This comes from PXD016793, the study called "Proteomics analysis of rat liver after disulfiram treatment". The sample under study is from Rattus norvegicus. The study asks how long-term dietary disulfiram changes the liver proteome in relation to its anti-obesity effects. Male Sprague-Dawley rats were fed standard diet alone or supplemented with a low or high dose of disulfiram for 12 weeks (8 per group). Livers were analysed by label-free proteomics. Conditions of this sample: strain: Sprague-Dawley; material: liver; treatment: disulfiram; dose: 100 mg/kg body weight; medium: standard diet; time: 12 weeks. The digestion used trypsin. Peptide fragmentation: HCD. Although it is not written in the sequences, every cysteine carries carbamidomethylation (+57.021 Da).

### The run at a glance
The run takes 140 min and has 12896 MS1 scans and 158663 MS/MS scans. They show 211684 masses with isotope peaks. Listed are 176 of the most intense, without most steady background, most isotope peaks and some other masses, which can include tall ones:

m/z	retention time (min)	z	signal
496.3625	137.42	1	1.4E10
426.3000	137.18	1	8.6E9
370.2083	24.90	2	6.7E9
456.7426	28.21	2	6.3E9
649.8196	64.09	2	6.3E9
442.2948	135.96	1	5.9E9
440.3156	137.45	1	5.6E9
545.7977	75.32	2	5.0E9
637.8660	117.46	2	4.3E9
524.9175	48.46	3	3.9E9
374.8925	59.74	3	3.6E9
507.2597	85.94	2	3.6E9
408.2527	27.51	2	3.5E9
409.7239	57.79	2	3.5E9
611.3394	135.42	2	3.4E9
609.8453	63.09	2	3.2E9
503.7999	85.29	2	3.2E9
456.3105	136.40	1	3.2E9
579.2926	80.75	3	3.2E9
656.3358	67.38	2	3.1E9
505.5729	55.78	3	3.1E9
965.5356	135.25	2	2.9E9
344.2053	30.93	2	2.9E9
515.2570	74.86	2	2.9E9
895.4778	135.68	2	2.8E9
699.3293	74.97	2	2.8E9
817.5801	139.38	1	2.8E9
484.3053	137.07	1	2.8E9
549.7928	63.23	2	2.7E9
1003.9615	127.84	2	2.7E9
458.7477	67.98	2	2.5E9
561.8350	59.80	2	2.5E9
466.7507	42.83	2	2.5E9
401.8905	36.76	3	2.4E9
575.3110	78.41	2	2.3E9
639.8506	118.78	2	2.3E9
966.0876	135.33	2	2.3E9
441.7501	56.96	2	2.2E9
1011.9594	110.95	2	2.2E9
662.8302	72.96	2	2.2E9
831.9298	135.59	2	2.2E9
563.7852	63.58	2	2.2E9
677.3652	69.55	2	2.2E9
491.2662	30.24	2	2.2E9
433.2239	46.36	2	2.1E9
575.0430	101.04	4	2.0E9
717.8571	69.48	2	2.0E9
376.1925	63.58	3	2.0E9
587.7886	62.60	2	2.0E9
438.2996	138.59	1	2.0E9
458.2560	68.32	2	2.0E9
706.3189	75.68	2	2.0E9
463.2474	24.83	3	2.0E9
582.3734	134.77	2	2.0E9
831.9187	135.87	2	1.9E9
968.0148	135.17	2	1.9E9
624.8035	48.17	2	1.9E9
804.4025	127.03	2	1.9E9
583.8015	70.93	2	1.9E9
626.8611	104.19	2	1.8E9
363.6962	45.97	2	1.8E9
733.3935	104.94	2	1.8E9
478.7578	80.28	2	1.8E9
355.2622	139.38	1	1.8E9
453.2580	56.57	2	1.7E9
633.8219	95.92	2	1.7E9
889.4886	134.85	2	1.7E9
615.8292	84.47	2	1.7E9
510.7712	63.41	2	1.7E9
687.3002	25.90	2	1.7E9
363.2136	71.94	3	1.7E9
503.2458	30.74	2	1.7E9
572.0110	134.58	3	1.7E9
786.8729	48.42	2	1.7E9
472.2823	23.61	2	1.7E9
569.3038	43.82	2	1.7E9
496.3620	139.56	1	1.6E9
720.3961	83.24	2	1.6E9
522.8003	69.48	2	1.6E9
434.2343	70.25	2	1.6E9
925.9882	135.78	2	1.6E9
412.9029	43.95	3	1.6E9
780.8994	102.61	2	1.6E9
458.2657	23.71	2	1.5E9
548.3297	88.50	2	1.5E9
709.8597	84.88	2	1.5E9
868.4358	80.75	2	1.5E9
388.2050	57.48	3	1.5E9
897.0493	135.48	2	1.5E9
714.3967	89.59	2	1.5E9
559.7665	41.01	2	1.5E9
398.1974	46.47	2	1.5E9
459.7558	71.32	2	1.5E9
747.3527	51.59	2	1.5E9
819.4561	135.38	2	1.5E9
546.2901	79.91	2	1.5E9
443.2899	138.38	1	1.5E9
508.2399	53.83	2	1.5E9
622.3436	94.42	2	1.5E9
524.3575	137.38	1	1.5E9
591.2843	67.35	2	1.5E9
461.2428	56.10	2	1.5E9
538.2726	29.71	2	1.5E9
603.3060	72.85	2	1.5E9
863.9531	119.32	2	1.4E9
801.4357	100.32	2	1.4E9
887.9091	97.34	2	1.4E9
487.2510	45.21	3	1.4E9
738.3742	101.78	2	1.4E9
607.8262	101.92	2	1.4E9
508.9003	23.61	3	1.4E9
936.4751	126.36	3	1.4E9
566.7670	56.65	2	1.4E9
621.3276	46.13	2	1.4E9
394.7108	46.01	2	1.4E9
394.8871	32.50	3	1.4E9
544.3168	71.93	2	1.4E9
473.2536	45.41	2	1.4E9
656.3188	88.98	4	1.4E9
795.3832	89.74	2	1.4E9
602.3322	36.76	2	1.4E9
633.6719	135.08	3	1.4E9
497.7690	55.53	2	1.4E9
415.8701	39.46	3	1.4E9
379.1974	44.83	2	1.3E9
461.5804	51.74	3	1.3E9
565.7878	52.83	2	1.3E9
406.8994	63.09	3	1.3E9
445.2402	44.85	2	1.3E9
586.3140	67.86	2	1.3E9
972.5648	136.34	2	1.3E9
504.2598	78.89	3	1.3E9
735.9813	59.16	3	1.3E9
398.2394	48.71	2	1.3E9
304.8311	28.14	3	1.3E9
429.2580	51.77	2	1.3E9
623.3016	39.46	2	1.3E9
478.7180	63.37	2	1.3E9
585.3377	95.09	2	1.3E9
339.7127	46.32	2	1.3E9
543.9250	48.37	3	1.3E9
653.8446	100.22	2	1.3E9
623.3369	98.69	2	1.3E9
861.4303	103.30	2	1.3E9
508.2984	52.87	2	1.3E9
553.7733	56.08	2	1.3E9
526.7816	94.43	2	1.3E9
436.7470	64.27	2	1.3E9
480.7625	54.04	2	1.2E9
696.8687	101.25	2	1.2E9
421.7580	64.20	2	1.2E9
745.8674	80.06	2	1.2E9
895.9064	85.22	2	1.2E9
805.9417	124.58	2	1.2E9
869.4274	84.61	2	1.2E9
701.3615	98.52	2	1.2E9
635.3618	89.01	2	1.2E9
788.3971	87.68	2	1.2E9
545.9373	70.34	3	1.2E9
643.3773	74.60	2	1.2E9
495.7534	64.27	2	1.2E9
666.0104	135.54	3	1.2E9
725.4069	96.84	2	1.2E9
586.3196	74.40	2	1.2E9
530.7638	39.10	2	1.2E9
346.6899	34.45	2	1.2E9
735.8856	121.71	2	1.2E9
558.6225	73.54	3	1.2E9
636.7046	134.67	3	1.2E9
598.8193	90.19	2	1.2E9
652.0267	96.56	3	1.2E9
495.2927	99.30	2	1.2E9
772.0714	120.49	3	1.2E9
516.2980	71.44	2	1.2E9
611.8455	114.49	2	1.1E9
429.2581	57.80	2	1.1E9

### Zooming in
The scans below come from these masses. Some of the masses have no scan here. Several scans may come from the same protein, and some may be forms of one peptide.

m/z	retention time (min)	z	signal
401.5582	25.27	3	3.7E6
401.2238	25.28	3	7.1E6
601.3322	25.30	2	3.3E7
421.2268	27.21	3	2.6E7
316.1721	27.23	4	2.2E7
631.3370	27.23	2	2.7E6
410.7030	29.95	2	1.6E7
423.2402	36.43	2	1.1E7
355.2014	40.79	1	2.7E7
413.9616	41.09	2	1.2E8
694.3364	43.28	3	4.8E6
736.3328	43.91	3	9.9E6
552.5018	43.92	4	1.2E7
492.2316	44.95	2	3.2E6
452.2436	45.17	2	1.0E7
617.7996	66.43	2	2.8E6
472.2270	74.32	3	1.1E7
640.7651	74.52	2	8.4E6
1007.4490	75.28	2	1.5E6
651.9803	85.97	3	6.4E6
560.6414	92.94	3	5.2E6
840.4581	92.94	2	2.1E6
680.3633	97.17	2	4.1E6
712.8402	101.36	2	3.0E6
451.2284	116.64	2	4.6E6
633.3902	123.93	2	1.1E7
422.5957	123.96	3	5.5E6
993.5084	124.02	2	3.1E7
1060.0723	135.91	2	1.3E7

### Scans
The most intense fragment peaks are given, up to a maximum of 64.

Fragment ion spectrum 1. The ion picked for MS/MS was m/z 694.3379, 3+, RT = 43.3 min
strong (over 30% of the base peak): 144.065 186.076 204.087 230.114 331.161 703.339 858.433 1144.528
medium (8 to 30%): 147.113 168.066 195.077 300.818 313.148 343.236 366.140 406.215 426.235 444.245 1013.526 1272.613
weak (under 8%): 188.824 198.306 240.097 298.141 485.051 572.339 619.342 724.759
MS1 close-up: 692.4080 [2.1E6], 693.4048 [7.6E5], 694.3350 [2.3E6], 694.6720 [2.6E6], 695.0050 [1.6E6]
Interpretation: TQTLKPTQDPAECVK with O-linked sugar of composition HexNAc1Hex1 (+365.132 Da); the site is not settled
Estimated probability: 90%
Alternatives: none close
From: Solute carrier organic anion transporter family member 1A1 (Slco1a1, P46720) (or a close relative)
Fragment matches:
144.065	HexNAc fragment oxonium
147.113	y1
168.066	HexNAc-2H2O oxonium
186.076	HexNAc-H2O oxonium
204.087	HexNAc oxonium
230.114	b2
298.141	int PAE
313.148	b3-H2O
331.161	b3
343.236	int TLK
366.140	HexHexNAc oxonium
406.215	y3
426.235	b4-H2O
444.245	b4
572.339	b5
703.339	y6
858.433	Y0++
1013.526	b9
1144.528	y10
1272.613	y11

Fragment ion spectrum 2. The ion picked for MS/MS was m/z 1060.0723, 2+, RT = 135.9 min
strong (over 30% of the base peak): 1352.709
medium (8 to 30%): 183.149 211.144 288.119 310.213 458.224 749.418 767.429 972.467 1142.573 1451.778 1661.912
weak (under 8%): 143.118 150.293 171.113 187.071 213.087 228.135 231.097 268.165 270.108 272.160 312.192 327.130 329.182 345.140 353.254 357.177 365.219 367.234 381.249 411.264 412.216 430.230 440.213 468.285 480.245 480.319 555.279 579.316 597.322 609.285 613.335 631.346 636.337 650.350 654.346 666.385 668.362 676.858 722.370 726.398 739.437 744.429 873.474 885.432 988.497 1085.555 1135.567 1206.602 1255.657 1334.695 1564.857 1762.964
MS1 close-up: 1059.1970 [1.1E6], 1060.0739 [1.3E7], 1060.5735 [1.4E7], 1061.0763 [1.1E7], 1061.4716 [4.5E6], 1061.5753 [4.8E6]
Interpretation: GIGETPIVPLGISYIEDFAK
Estimated probability: 99%
Alternatives: none close
From: Solute carrier organic anion transporter family member 1A1 (Slco1a1, P46720)
Fragment matches:
143.118	a2
171.113	b2
183.149	int PI-CO
187.071	int GE
211.144	int PI
213.087	int ET-H2O
228.135	b3
231.097	int ET
268.165	int PLG
270.108	int GET-H2O
288.119	int GET
310.213	int PIV
312.192	int TPI
329.182	a4
357.177	b4
365.219	y3
367.234	int VPLG
381.249	int PLGI
430.230	a5
440.213	b5-H2O
458.224	b5
468.285	int PLGIS
480.245	y4
555.279	b6
609.285	y5
631.346	int PLGISY
650.350	b7-H2O
668.362	b7
676.858	y12++
722.370	y6
726.398	y13++
739.437	a8
749.418	b8-H2O
767.429	b8
873.474	y16-NH3++
885.432	y7
972.467	y8
1085.555	y9
1142.573	y10
1255.657	y11
1334.695	y12-H2O
1352.709	y12
1451.778	y13
1564.857	y14
1661.912	y15
1762.964	y16

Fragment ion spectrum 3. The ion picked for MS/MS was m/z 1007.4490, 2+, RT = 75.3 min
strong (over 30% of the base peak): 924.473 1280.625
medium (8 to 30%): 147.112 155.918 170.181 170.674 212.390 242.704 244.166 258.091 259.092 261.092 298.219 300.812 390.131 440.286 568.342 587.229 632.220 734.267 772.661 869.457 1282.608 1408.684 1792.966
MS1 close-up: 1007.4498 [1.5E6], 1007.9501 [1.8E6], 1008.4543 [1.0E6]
Interpretation: MEEESGAPCVPSGN[Deamidated]GAPVPK
Estimated probability: 85%
Alternatives: something unlisted, 15%
From: Heterogeneous nuclear ribonucleoprotein M (Hnrnpm, Q62826)
Fragment matches:
147.112	y1
244.166	y2
258.091	int PC
259.092	int EE
261.092	b2
390.131	b3
440.286	y4
568.342	y6
734.267	b7
924.473	y10
1280.625	y13
1408.684	y15

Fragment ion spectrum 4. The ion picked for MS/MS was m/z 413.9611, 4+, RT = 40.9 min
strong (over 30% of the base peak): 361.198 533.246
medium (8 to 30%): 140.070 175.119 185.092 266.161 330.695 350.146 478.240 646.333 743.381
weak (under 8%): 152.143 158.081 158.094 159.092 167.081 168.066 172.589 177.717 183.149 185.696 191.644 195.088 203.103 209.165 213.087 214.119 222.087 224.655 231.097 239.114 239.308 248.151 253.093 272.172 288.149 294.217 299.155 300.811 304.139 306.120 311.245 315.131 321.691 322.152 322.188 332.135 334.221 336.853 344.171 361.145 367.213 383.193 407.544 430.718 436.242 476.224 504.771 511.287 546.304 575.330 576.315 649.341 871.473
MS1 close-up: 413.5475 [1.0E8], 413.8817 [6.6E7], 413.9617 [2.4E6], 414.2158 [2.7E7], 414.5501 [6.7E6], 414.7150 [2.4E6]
Interpretation: unknown
Part of the spectrum fits: ETHKPLGDWR, charge 3, m/z 413.55; its peaks: y1 175.119, b2 231.097, y2 361.198, y3 476.224, y4 533.246, y5 646.333, y6 743.381, y7 871.473

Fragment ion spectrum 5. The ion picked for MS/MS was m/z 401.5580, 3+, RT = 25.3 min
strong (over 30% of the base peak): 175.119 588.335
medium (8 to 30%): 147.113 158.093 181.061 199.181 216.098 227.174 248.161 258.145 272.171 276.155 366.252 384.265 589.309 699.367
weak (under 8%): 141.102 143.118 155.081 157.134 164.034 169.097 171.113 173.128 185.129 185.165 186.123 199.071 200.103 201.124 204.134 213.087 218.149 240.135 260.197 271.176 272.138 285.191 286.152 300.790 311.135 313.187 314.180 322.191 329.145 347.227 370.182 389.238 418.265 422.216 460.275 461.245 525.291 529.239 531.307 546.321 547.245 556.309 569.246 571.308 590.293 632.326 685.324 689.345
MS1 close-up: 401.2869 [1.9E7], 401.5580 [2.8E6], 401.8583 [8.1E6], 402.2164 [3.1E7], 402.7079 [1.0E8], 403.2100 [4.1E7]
Interpretation: KGQQENVAVTK at M+1
Estimated probability: 80%
Alternatives: something unlisted, 20%
From: Solute carrier organic anion transporter family member 1A1 (Slco1a1, P46720), if the peptide is right
Fragment matches:
147.113	y1
169.097	b2-NH3
186.123	b2
201.124	y4-NH3++
248.161	y2
314.180	b3
347.227	y3
418.265	y4
685.324	b6

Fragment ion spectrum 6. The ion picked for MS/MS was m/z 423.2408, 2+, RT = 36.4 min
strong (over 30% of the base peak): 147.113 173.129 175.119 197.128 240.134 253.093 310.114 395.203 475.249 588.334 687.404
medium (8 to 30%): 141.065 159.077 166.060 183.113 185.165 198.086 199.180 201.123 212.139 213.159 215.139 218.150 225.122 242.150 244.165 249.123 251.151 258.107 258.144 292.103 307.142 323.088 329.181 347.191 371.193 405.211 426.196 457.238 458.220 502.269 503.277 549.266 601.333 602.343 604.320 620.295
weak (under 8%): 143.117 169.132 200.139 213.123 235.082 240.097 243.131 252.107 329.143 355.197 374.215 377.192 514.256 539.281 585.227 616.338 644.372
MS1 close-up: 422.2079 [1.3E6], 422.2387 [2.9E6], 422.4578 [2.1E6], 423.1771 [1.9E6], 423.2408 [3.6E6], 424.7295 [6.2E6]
Interpretation: GTVLQEAK
Estimated probability: 99%
Alternatives: none close
From: Scavenger receptor class B member 1 (Scarb1, P97943)
Fragment matches:
141.065	b2-H2O
147.113	y1
159.077	b2
185.165	int VL-CO
200.139	y2-H2O
201.123	y2-NH3
213.159	int VL
218.150	y2
240.097	int QE-H2O
240.134	b3-H2O
242.150	int LQ
258.107	int QE
258.144	b3
329.143	int QEA
329.181	y3-H2O
347.191	y3
371.193	int LQE
457.238	y4-H2O
458.220	y4-NH3
475.249	y4
588.334	y5
687.404	y6

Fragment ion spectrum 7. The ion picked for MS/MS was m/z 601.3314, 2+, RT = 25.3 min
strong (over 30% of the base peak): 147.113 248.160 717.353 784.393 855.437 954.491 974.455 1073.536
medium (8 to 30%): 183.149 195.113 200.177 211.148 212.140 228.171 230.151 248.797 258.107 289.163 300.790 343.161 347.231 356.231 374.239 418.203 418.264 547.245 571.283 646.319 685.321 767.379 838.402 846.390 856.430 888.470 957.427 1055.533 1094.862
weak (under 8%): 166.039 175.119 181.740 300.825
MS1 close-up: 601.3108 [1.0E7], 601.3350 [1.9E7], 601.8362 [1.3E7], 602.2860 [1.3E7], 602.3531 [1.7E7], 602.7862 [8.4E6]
Interpretation: KGQQENVAVTK
Estimated probability: 99%
Alternatives: none close
From: Solute carrier organic anion transporter family member 1A1 (Slco1a1, P46720)
Fragment matches:
147.113	y1
230.151	y2-H2O
248.160	y2
258.107	int QE
343.161	b6++
347.231	y3
418.264	y4
571.283	b5
685.321	b6
767.379	b7-NH3
784.393	b7
838.402	b8-NH3
855.437	b8
888.470	y8
954.491	b9
1055.533	b10
Apparently also in the isolation window: KVQEAVEENR, charge 2, m/z 601.31; its peaks: y1 175.119, b2 228.171, y2 289.163, b3 356.231, y3 418.203, y4 547.245, y6 717.353, y7 846.390, y8 974.455

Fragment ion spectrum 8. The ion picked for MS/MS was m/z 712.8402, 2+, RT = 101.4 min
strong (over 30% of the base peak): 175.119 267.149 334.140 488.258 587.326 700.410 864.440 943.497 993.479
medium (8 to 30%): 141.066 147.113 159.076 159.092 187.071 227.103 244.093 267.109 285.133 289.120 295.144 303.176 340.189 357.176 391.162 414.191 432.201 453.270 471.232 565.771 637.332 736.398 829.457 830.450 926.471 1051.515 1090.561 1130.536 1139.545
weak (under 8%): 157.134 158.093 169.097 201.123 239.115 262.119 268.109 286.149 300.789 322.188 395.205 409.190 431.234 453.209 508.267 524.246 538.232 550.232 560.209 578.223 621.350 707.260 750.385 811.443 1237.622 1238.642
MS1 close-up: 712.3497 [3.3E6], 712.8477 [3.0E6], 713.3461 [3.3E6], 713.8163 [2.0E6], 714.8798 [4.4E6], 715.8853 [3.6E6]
Interpretation: FFHENEIWFR
Estimated probability: 99%
Alternatives: none close
From: Coagulation factor XII (F12, D3ZTE0)
Fragment matches:
158.093	y1-NH3
159.092	imm W
175.119	y1
267.149	a2
295.144	b2
322.188	y2
357.176	int NEI
414.191	b3-H2O
432.201	b3
508.267	y3
565.771	y8++
621.350	y4
750.385	y5
864.440	y6
993.479	y7
1130.536	y8
Apparently also in the isolation window: DDGSWEVIEGYR, charge 2, m/z 713.32; its peaks: y3 395.205, y4 524.246, y5 637.332, y6 736.398, y8 1051.515

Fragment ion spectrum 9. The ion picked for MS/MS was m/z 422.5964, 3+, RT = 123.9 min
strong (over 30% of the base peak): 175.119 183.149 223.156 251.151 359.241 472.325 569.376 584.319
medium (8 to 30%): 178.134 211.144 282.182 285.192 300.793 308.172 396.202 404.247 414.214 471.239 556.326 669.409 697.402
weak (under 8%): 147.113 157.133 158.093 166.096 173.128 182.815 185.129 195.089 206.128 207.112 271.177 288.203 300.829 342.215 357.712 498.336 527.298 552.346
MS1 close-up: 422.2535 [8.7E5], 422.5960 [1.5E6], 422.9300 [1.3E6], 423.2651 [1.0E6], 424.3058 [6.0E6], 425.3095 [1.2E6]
Interpretation: HIYLGLPIALR
Estimated probability: 99%
Alternatives: none close
From: Solute carrier organic anion transporter family member 1A1 (Slco1a1, P46720)
Fragment matches:
157.133	int IA-CO
158.093	y1-NH3
175.119	y1
183.149	int LP-CO
185.129	int IA
211.144	int LP
223.156	a2
251.151	b2
271.177	y2-NH3
282.182	int PIA
285.192	y5++
288.203	y2
342.215	y3-NH3
359.241	y3
396.202	b3-H2O
414.214	b3
472.325	y4
527.298	b4
552.346	y5-NH3
556.326	a5
569.376	y5
584.319	b5
669.409	a6
697.402	b6

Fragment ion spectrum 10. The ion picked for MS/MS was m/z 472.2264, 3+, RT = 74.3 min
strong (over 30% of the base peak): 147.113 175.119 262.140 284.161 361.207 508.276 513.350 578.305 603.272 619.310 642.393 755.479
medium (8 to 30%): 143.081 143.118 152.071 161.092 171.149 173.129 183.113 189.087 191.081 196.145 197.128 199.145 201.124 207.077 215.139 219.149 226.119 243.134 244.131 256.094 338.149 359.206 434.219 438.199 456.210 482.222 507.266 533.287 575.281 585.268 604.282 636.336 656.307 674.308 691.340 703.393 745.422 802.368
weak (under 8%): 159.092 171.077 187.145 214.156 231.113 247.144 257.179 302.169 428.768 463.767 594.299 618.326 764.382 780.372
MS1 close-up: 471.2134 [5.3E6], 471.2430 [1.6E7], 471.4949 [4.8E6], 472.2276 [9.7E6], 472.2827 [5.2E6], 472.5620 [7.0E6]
Interpretation: unidentified

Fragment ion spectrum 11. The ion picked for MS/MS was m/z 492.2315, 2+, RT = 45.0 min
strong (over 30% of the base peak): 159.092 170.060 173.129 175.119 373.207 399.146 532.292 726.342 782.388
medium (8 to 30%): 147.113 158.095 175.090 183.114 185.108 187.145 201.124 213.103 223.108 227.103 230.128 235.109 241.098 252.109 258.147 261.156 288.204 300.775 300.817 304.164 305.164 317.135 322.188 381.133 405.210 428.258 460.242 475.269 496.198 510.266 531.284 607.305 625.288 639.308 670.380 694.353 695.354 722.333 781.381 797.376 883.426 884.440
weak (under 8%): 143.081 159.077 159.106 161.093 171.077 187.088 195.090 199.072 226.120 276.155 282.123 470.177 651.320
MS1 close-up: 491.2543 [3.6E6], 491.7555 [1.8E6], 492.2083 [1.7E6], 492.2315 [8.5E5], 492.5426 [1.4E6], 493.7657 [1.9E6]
Interpretation: WASEATYR
Estimated probability: 99%
Alternatives: none close
From: Coagulation factor XII (F12, D3ZTE0)
Fragment matches:
158.095	y1-NH3
159.092	imm W
175.119	y1
230.128	a2
510.266	y4
639.308	y5
726.342	y6
797.376	y7
Apparently also in the isolation window: HNM[Oxidation]PPCDFSPEK, charge 3, m/z 492.21; its peaks: y1 147.113, b2 252.109, y2 276.155, y3 373.207, b3 399.146, y4 460.242, b4 496.198, y5 607.305, y6 722.333

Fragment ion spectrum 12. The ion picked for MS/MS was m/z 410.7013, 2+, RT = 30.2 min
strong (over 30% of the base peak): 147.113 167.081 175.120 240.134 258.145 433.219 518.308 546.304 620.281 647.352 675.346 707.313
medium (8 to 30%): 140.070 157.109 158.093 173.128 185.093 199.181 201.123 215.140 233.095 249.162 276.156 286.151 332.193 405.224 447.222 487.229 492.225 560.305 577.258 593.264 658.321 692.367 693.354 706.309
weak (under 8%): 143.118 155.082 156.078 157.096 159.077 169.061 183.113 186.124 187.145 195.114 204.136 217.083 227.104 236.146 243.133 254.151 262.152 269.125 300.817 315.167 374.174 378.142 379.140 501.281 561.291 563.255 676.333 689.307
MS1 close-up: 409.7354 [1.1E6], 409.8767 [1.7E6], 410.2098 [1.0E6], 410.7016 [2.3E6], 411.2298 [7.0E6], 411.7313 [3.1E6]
Interpretation: ISGAGMER
Estimated probability: 80%
Alternatives: something unlisted, 20%
From: Heterogeneous nuclear ribonucleoprotein M (Hnrnpm, Q62826), if the peptide is right
Fragment matches:
157.109	y1-H2O
158.093	y1-NH3
173.128	a2
175.120	y1
183.113	b2-H2O
201.123	b2
240.134	b3-H2O
258.145	b3
286.151	y2-H2O
492.225	y4
563.255	y5
620.281	y6
689.307	y7-H2O
707.313	y7

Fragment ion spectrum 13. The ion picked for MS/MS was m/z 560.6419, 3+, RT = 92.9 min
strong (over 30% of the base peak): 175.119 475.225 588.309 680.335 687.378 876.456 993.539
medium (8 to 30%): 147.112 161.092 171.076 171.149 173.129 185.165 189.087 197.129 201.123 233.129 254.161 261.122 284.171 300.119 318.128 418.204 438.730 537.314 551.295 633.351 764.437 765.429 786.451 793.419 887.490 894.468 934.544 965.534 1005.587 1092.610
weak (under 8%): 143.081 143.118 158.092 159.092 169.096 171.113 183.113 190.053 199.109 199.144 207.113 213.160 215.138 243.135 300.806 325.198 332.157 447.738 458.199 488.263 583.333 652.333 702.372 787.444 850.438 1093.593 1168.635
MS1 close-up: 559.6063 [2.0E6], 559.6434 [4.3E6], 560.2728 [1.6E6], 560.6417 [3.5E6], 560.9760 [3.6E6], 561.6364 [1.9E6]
Interpretation: RPAPEELTVVLGQDR
Estimated probability: 99%
Alternatives: none close
From: Coagulation factor XII (F12, D3ZTE0)
Fragment matches:
143.118	int LG-CO
158.092	y1-NH3
169.096	int PA
171.113	int LG
171.149	int VV-CO
173.129	int TV-CO
175.119	y1
183.113	int TV-H2O
185.165	int VL-CO
197.129	int LT-H2O
199.144	int VV
201.123	int TV
213.160	int VL
215.138	int LT
243.135	int EL
254.161	b2
325.198	b3
332.157	b6-NH3++
418.204	y3
438.730	b8-H2O++
447.738	b8++
458.199	y4-NH3
475.225	y4
488.263	b9-H2O++
551.295	b5
588.309	y5
680.335	b6
687.378	y6
765.429	a7
786.451	y7
793.419	b7
876.456	b8-H2O
887.490	y8
894.468	b8
965.534	a9
993.539	b9
1092.610	b10

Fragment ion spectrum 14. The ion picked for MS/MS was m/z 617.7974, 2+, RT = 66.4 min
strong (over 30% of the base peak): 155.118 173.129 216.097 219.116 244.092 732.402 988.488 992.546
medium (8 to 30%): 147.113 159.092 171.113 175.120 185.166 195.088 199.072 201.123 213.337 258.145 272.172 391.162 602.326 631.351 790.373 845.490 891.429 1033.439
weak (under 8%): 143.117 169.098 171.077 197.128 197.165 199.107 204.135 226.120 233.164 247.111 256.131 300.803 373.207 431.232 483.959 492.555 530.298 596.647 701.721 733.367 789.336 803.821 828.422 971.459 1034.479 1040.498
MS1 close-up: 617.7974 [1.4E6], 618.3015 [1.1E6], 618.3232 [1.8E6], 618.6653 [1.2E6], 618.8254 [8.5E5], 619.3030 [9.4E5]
Interpretation: M[Oxidation]VPTGMGAGLER
Estimated probability: 98%
Alternatives: none close
From: Heterogeneous nuclear ribonucleoprotein M (Hnrnpm, Q62826)
Fragment matches:
175.120	y1
219.116	a2
247.111	b2
256.131	int PTG
602.326	y6
733.367	y7
891.429	y9
971.459	y10-NH3
988.488	y10

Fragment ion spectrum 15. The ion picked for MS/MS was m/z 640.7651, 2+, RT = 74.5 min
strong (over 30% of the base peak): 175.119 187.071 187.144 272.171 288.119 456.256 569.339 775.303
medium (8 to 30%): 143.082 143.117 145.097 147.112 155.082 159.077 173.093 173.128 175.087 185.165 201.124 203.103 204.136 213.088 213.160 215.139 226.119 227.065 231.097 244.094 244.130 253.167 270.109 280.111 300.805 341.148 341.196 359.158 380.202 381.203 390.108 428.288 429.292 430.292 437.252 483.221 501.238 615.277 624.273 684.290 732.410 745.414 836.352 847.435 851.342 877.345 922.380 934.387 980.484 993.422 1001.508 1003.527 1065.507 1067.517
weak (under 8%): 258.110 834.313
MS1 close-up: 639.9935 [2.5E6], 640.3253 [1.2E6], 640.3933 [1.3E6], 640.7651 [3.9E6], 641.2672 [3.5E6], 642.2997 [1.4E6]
Interpretation: unknown

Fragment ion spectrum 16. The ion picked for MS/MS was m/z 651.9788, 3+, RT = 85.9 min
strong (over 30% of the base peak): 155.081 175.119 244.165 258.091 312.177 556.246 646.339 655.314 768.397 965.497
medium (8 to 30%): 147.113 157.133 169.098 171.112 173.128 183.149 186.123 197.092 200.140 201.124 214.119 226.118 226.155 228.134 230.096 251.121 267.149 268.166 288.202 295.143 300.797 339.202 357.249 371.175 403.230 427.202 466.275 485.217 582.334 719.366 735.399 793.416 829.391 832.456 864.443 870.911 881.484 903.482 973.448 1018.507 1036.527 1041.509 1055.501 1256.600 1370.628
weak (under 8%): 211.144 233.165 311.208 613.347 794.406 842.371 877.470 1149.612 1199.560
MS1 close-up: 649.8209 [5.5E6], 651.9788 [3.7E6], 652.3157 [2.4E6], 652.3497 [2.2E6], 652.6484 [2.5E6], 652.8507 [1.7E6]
Interpretation: VNPCLNGGTCLLVEDHR
Estimated probability: 99%
Alternatives: none close
From: Coagulation factor XII (F12, D3ZTE0)
Fragment matches:
175.119	y1
186.123	a2
197.092	b2-NH3
214.119	b2
312.177	y2
371.175	int PCL
427.202	y3
485.217	int NPCL
556.246	y4
655.314	y5
768.397	y6
864.443	y7-NH3
870.911	y15++
881.484	y7
1041.509	y8
1256.600	y11
1370.628	y12
Apparently also in the isolation window: GPLATAFPSSEVK, charge 2, m/z 652.35; its peaks: y1 147.113, b2 155.081, b3 268.166, b4 339.202, y6 646.339, y9 965.497, y10 1036.527, y11 1149.612

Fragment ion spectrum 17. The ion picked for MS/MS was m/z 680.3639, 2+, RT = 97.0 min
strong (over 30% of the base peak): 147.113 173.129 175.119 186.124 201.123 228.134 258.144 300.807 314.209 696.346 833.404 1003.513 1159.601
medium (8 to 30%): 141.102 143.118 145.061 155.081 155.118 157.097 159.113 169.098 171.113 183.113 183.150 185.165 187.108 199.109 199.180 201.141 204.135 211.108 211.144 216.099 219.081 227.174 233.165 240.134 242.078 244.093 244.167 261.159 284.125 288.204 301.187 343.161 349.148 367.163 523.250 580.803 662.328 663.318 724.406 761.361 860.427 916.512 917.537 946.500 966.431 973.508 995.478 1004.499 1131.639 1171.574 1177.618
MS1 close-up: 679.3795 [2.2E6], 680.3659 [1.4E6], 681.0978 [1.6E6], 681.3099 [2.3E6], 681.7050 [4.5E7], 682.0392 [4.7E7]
Interpretation: SLGVGLHTFCIR
Estimated probability: 99%
Alternatives: none close
From: Solute carrier organic anion transporter family member 1A1 (Slco1a1, P46720)
Fragment matches:
173.129	a2
175.119	y1
183.113	b2-H2O
201.123	b2
240.134	b3-H2O
258.144	b3
288.204	y2
696.346	y5
833.404	y6
946.500	y7
1003.513	y8
1159.601	y10

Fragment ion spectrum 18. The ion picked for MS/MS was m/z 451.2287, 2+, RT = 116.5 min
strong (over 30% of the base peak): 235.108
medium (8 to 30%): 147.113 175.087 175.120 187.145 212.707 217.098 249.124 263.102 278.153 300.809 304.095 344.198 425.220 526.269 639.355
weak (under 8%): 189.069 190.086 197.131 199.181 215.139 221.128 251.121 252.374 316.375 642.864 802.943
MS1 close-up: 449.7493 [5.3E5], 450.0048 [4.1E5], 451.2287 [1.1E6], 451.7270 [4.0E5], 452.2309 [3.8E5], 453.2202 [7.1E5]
Interpretation: DFLTFMK
Estimated probability: 99%
Alternatives: none close
From: Solute carrier organic anion transporter family member 1A1 (Slco1a1, P46720)
Fragment matches:
147.113	y1
187.145	int LT-CO
197.131	int LT-H2O
215.139	int LT
221.128	int TF-CO
235.108	a2
249.124	int TF
263.102	b2
278.153	y2
425.220	y3
526.269	y4
639.355	y5

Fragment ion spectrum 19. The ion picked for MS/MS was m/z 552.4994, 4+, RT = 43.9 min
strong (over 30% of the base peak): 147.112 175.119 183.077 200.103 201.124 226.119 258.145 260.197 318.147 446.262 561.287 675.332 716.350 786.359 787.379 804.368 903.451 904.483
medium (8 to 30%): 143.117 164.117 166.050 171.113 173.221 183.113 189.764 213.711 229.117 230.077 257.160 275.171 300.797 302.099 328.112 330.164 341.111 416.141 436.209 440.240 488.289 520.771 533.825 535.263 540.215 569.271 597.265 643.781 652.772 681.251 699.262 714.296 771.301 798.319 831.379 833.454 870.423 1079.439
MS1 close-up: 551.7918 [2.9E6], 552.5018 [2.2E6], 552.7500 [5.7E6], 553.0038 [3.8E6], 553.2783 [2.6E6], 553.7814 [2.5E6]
Interpretation: ESEHTDVHGSPQVENDGELK
Estimated probability: 99%
Alternatives: none close
From: Solute carrier organic anion transporter family member 1A1 (Slco1a1, P46720)
Fragment matches:
147.112	y1
260.197	y2
302.099	int DGE
328.112	b3-H2O
416.141	int ENDG
446.262	y4
540.215	b10++
561.287	y5
643.781	b12-H2O++
652.772	b12++
675.332	y6
681.251	b6-H2O
699.262	b6
786.359	y7-H2O
798.319	b7
804.368	y7
903.451	y8
1079.439	b10

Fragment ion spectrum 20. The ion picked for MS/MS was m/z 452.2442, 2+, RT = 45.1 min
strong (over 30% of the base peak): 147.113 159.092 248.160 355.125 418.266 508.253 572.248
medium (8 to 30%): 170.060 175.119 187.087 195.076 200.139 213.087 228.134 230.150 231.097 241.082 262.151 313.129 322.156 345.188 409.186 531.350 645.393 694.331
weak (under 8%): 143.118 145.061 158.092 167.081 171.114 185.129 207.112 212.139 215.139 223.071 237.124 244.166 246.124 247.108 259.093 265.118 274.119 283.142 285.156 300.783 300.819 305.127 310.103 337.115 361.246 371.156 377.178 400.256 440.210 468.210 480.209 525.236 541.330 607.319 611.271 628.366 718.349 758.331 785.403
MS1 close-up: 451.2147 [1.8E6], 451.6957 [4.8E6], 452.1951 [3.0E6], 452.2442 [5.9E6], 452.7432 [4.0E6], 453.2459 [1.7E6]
Interpretation: EENLGITK
Estimated probability: 99%
Alternatives: none close
From: Solute carrier organic anion transporter family member 1A1 (Slco1a1, P46720)
Fragment matches:
147.113	y1
230.150	y2-H2O
231.097	a2
241.082	b2-H2O
248.160	y2
259.093	b2
285.156	int NLG
355.125	b3-H2O
361.246	y3
400.256	y4-H2O
418.266	y4
468.210	b4-H2O
525.236	b5-H2O
531.350	y5
628.366	y6-NH3
645.393	y6

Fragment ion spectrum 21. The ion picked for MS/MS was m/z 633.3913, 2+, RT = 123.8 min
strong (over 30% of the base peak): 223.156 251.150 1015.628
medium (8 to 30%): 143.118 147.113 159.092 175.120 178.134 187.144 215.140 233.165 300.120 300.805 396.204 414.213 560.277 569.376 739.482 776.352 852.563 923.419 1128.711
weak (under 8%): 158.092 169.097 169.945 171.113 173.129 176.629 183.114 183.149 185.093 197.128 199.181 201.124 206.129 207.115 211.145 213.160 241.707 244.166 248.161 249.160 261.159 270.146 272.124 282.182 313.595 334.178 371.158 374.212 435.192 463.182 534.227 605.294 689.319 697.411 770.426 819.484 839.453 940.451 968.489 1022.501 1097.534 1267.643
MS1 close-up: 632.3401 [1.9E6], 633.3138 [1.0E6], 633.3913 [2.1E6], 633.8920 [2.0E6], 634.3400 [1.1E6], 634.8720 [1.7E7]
Same neutral mass as scan 9, at another charge and at about the same time. Recurring here: that scan's b2, b3, y1 and y5.
Interpretation: HIYLGLPIALR
Estimated probability: 99%
Alternatives: none close
From: Solute carrier organic anion transporter family member 1A1 (Slco1a1, P46720)
Fragment matches:
143.118	int LG-CO
158.092	y1-NH3
171.113	int LG
175.120	y1
183.149	int LP-CO
211.145	int LP
223.156	a2
251.150	b2
282.182	int PIA
334.178	int YLG
396.204	b3-H2O
414.213	b3
569.376	y5
739.482	y7
852.563	y8
1015.628	y9
1128.711	y10
Apparently also in the isolation window: TLVSTVGSMVFSEGEAQR, charge 3, m/z 633.32; its peaks: b2 215.140, y3 374.212, y5 560.277, y6 689.319, y7 776.352, y8 923.419

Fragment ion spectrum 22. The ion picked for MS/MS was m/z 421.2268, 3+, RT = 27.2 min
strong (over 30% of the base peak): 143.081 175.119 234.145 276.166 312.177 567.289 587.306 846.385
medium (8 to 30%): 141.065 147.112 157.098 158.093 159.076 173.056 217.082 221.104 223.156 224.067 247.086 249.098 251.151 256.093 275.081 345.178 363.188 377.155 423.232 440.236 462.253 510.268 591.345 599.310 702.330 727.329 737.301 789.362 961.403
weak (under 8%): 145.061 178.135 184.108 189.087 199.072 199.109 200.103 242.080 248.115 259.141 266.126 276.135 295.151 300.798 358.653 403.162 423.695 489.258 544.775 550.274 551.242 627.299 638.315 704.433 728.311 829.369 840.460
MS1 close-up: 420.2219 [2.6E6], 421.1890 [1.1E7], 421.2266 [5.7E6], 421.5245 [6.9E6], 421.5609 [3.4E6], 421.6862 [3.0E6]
Interpretation: GVQHQLHVESK
Estimated probability: 90%
Alternatives: none close
From: Solute carrier organic anion transporter family member 1A1 (Slco1a1, P46720)
Fragment matches:
147.112	y1
157.098	b2
234.145	y2
345.178	y3-H2O
363.188	y3
462.253	y4
489.258	y8++
544.775	y9-NH3++
550.274	b5
599.310	y5
840.460	y7

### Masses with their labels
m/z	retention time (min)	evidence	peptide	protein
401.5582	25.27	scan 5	KGQQENVAVTK at M+1 (uncertain)	Slco1a1, if the peptide is right
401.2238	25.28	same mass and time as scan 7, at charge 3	KGQQENVAVTK	Slco1a1
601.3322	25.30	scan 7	KGQQENVAVTK	Slco1a1
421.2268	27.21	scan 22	GVQHQLHVESK	Slco1a1
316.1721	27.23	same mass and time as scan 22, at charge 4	GVQHQLHVESK	Slco1a1
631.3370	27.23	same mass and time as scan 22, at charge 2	GVQHQLHVESK	Slco1a1
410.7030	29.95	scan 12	ISGAGMER (uncertain)	Hnrnpm, if the peptide is right
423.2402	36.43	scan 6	GTVLQEAK	Scarb1
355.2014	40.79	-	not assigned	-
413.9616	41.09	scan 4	not assigned	-
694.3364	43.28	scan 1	TQTLKPTQDPAECVK + O-linked sugar of composition HexNAc1Hex1 (+365.132 Da) (site open)	Slco1a1 (or a close relative)
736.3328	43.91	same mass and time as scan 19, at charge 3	ESEHTDVHGSPQVENDGELK	Slco1a1
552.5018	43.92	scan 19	ESEHTDVHGSPQVENDGELK	Slco1a1
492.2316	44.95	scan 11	WASEATYR	F12
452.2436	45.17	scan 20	EENLGITK	Slco1a1
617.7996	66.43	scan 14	M[Oxidation]VPTGMGAGLER	Hnrnpm
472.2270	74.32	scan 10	not assigned	-
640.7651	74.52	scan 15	not assigned	-
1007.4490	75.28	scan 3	MEEESGAPCVPSGN[Deamidated]GAPVPK	Hnrnpm
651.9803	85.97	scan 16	VNPCLNGGTCLLVEDHR	F12
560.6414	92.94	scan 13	RPAPEELTVVLGQDR	F12
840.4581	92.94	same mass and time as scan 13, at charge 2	RPAPEELTVVLGQDR	F12
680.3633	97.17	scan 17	SLGVGLHTFCIR	Slco1a1
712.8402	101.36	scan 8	FFHENEIWFR	F12
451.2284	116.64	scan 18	DFLTFMK	Slco1a1
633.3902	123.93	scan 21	HIYLGLPIALR	Slco1a1
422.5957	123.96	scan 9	HIYLGLPIALR	Slco1a1
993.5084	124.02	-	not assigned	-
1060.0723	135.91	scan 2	GIGETPIVPLGISYIEDFAK	Slco1a1

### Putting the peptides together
- Scans 1, 2, 7, 9, 17, 18, 19, 20, 21 and 22: 9 peptides of Solute carrier organic anion transporter family member 1A1 (Slco1a1, P46720). These scans cover residues 137-151, 169-188, 273-283, 296-310, 424-434, 545-556, 599-609 and 648-667 of its 670 residues. 1 of the peptides could also come from a close relative. Scan 5 may belong here too.
- Scans 3 and 14: 2 peptides of Heterogeneous nuclear ribonucleoprotein M (Hnrnpm, Q62826). These scans cover residues 18-37 and 492-503 of its 690 residues. Scan 12 may belong here too.
- Scans 8, 11, 13 and 16: 4 peptides of Coagulation factor XII (F12, D3ZTE0). These scans cover residues 142-151, 179-195, 240-247 and 398-412 of its 595 residues.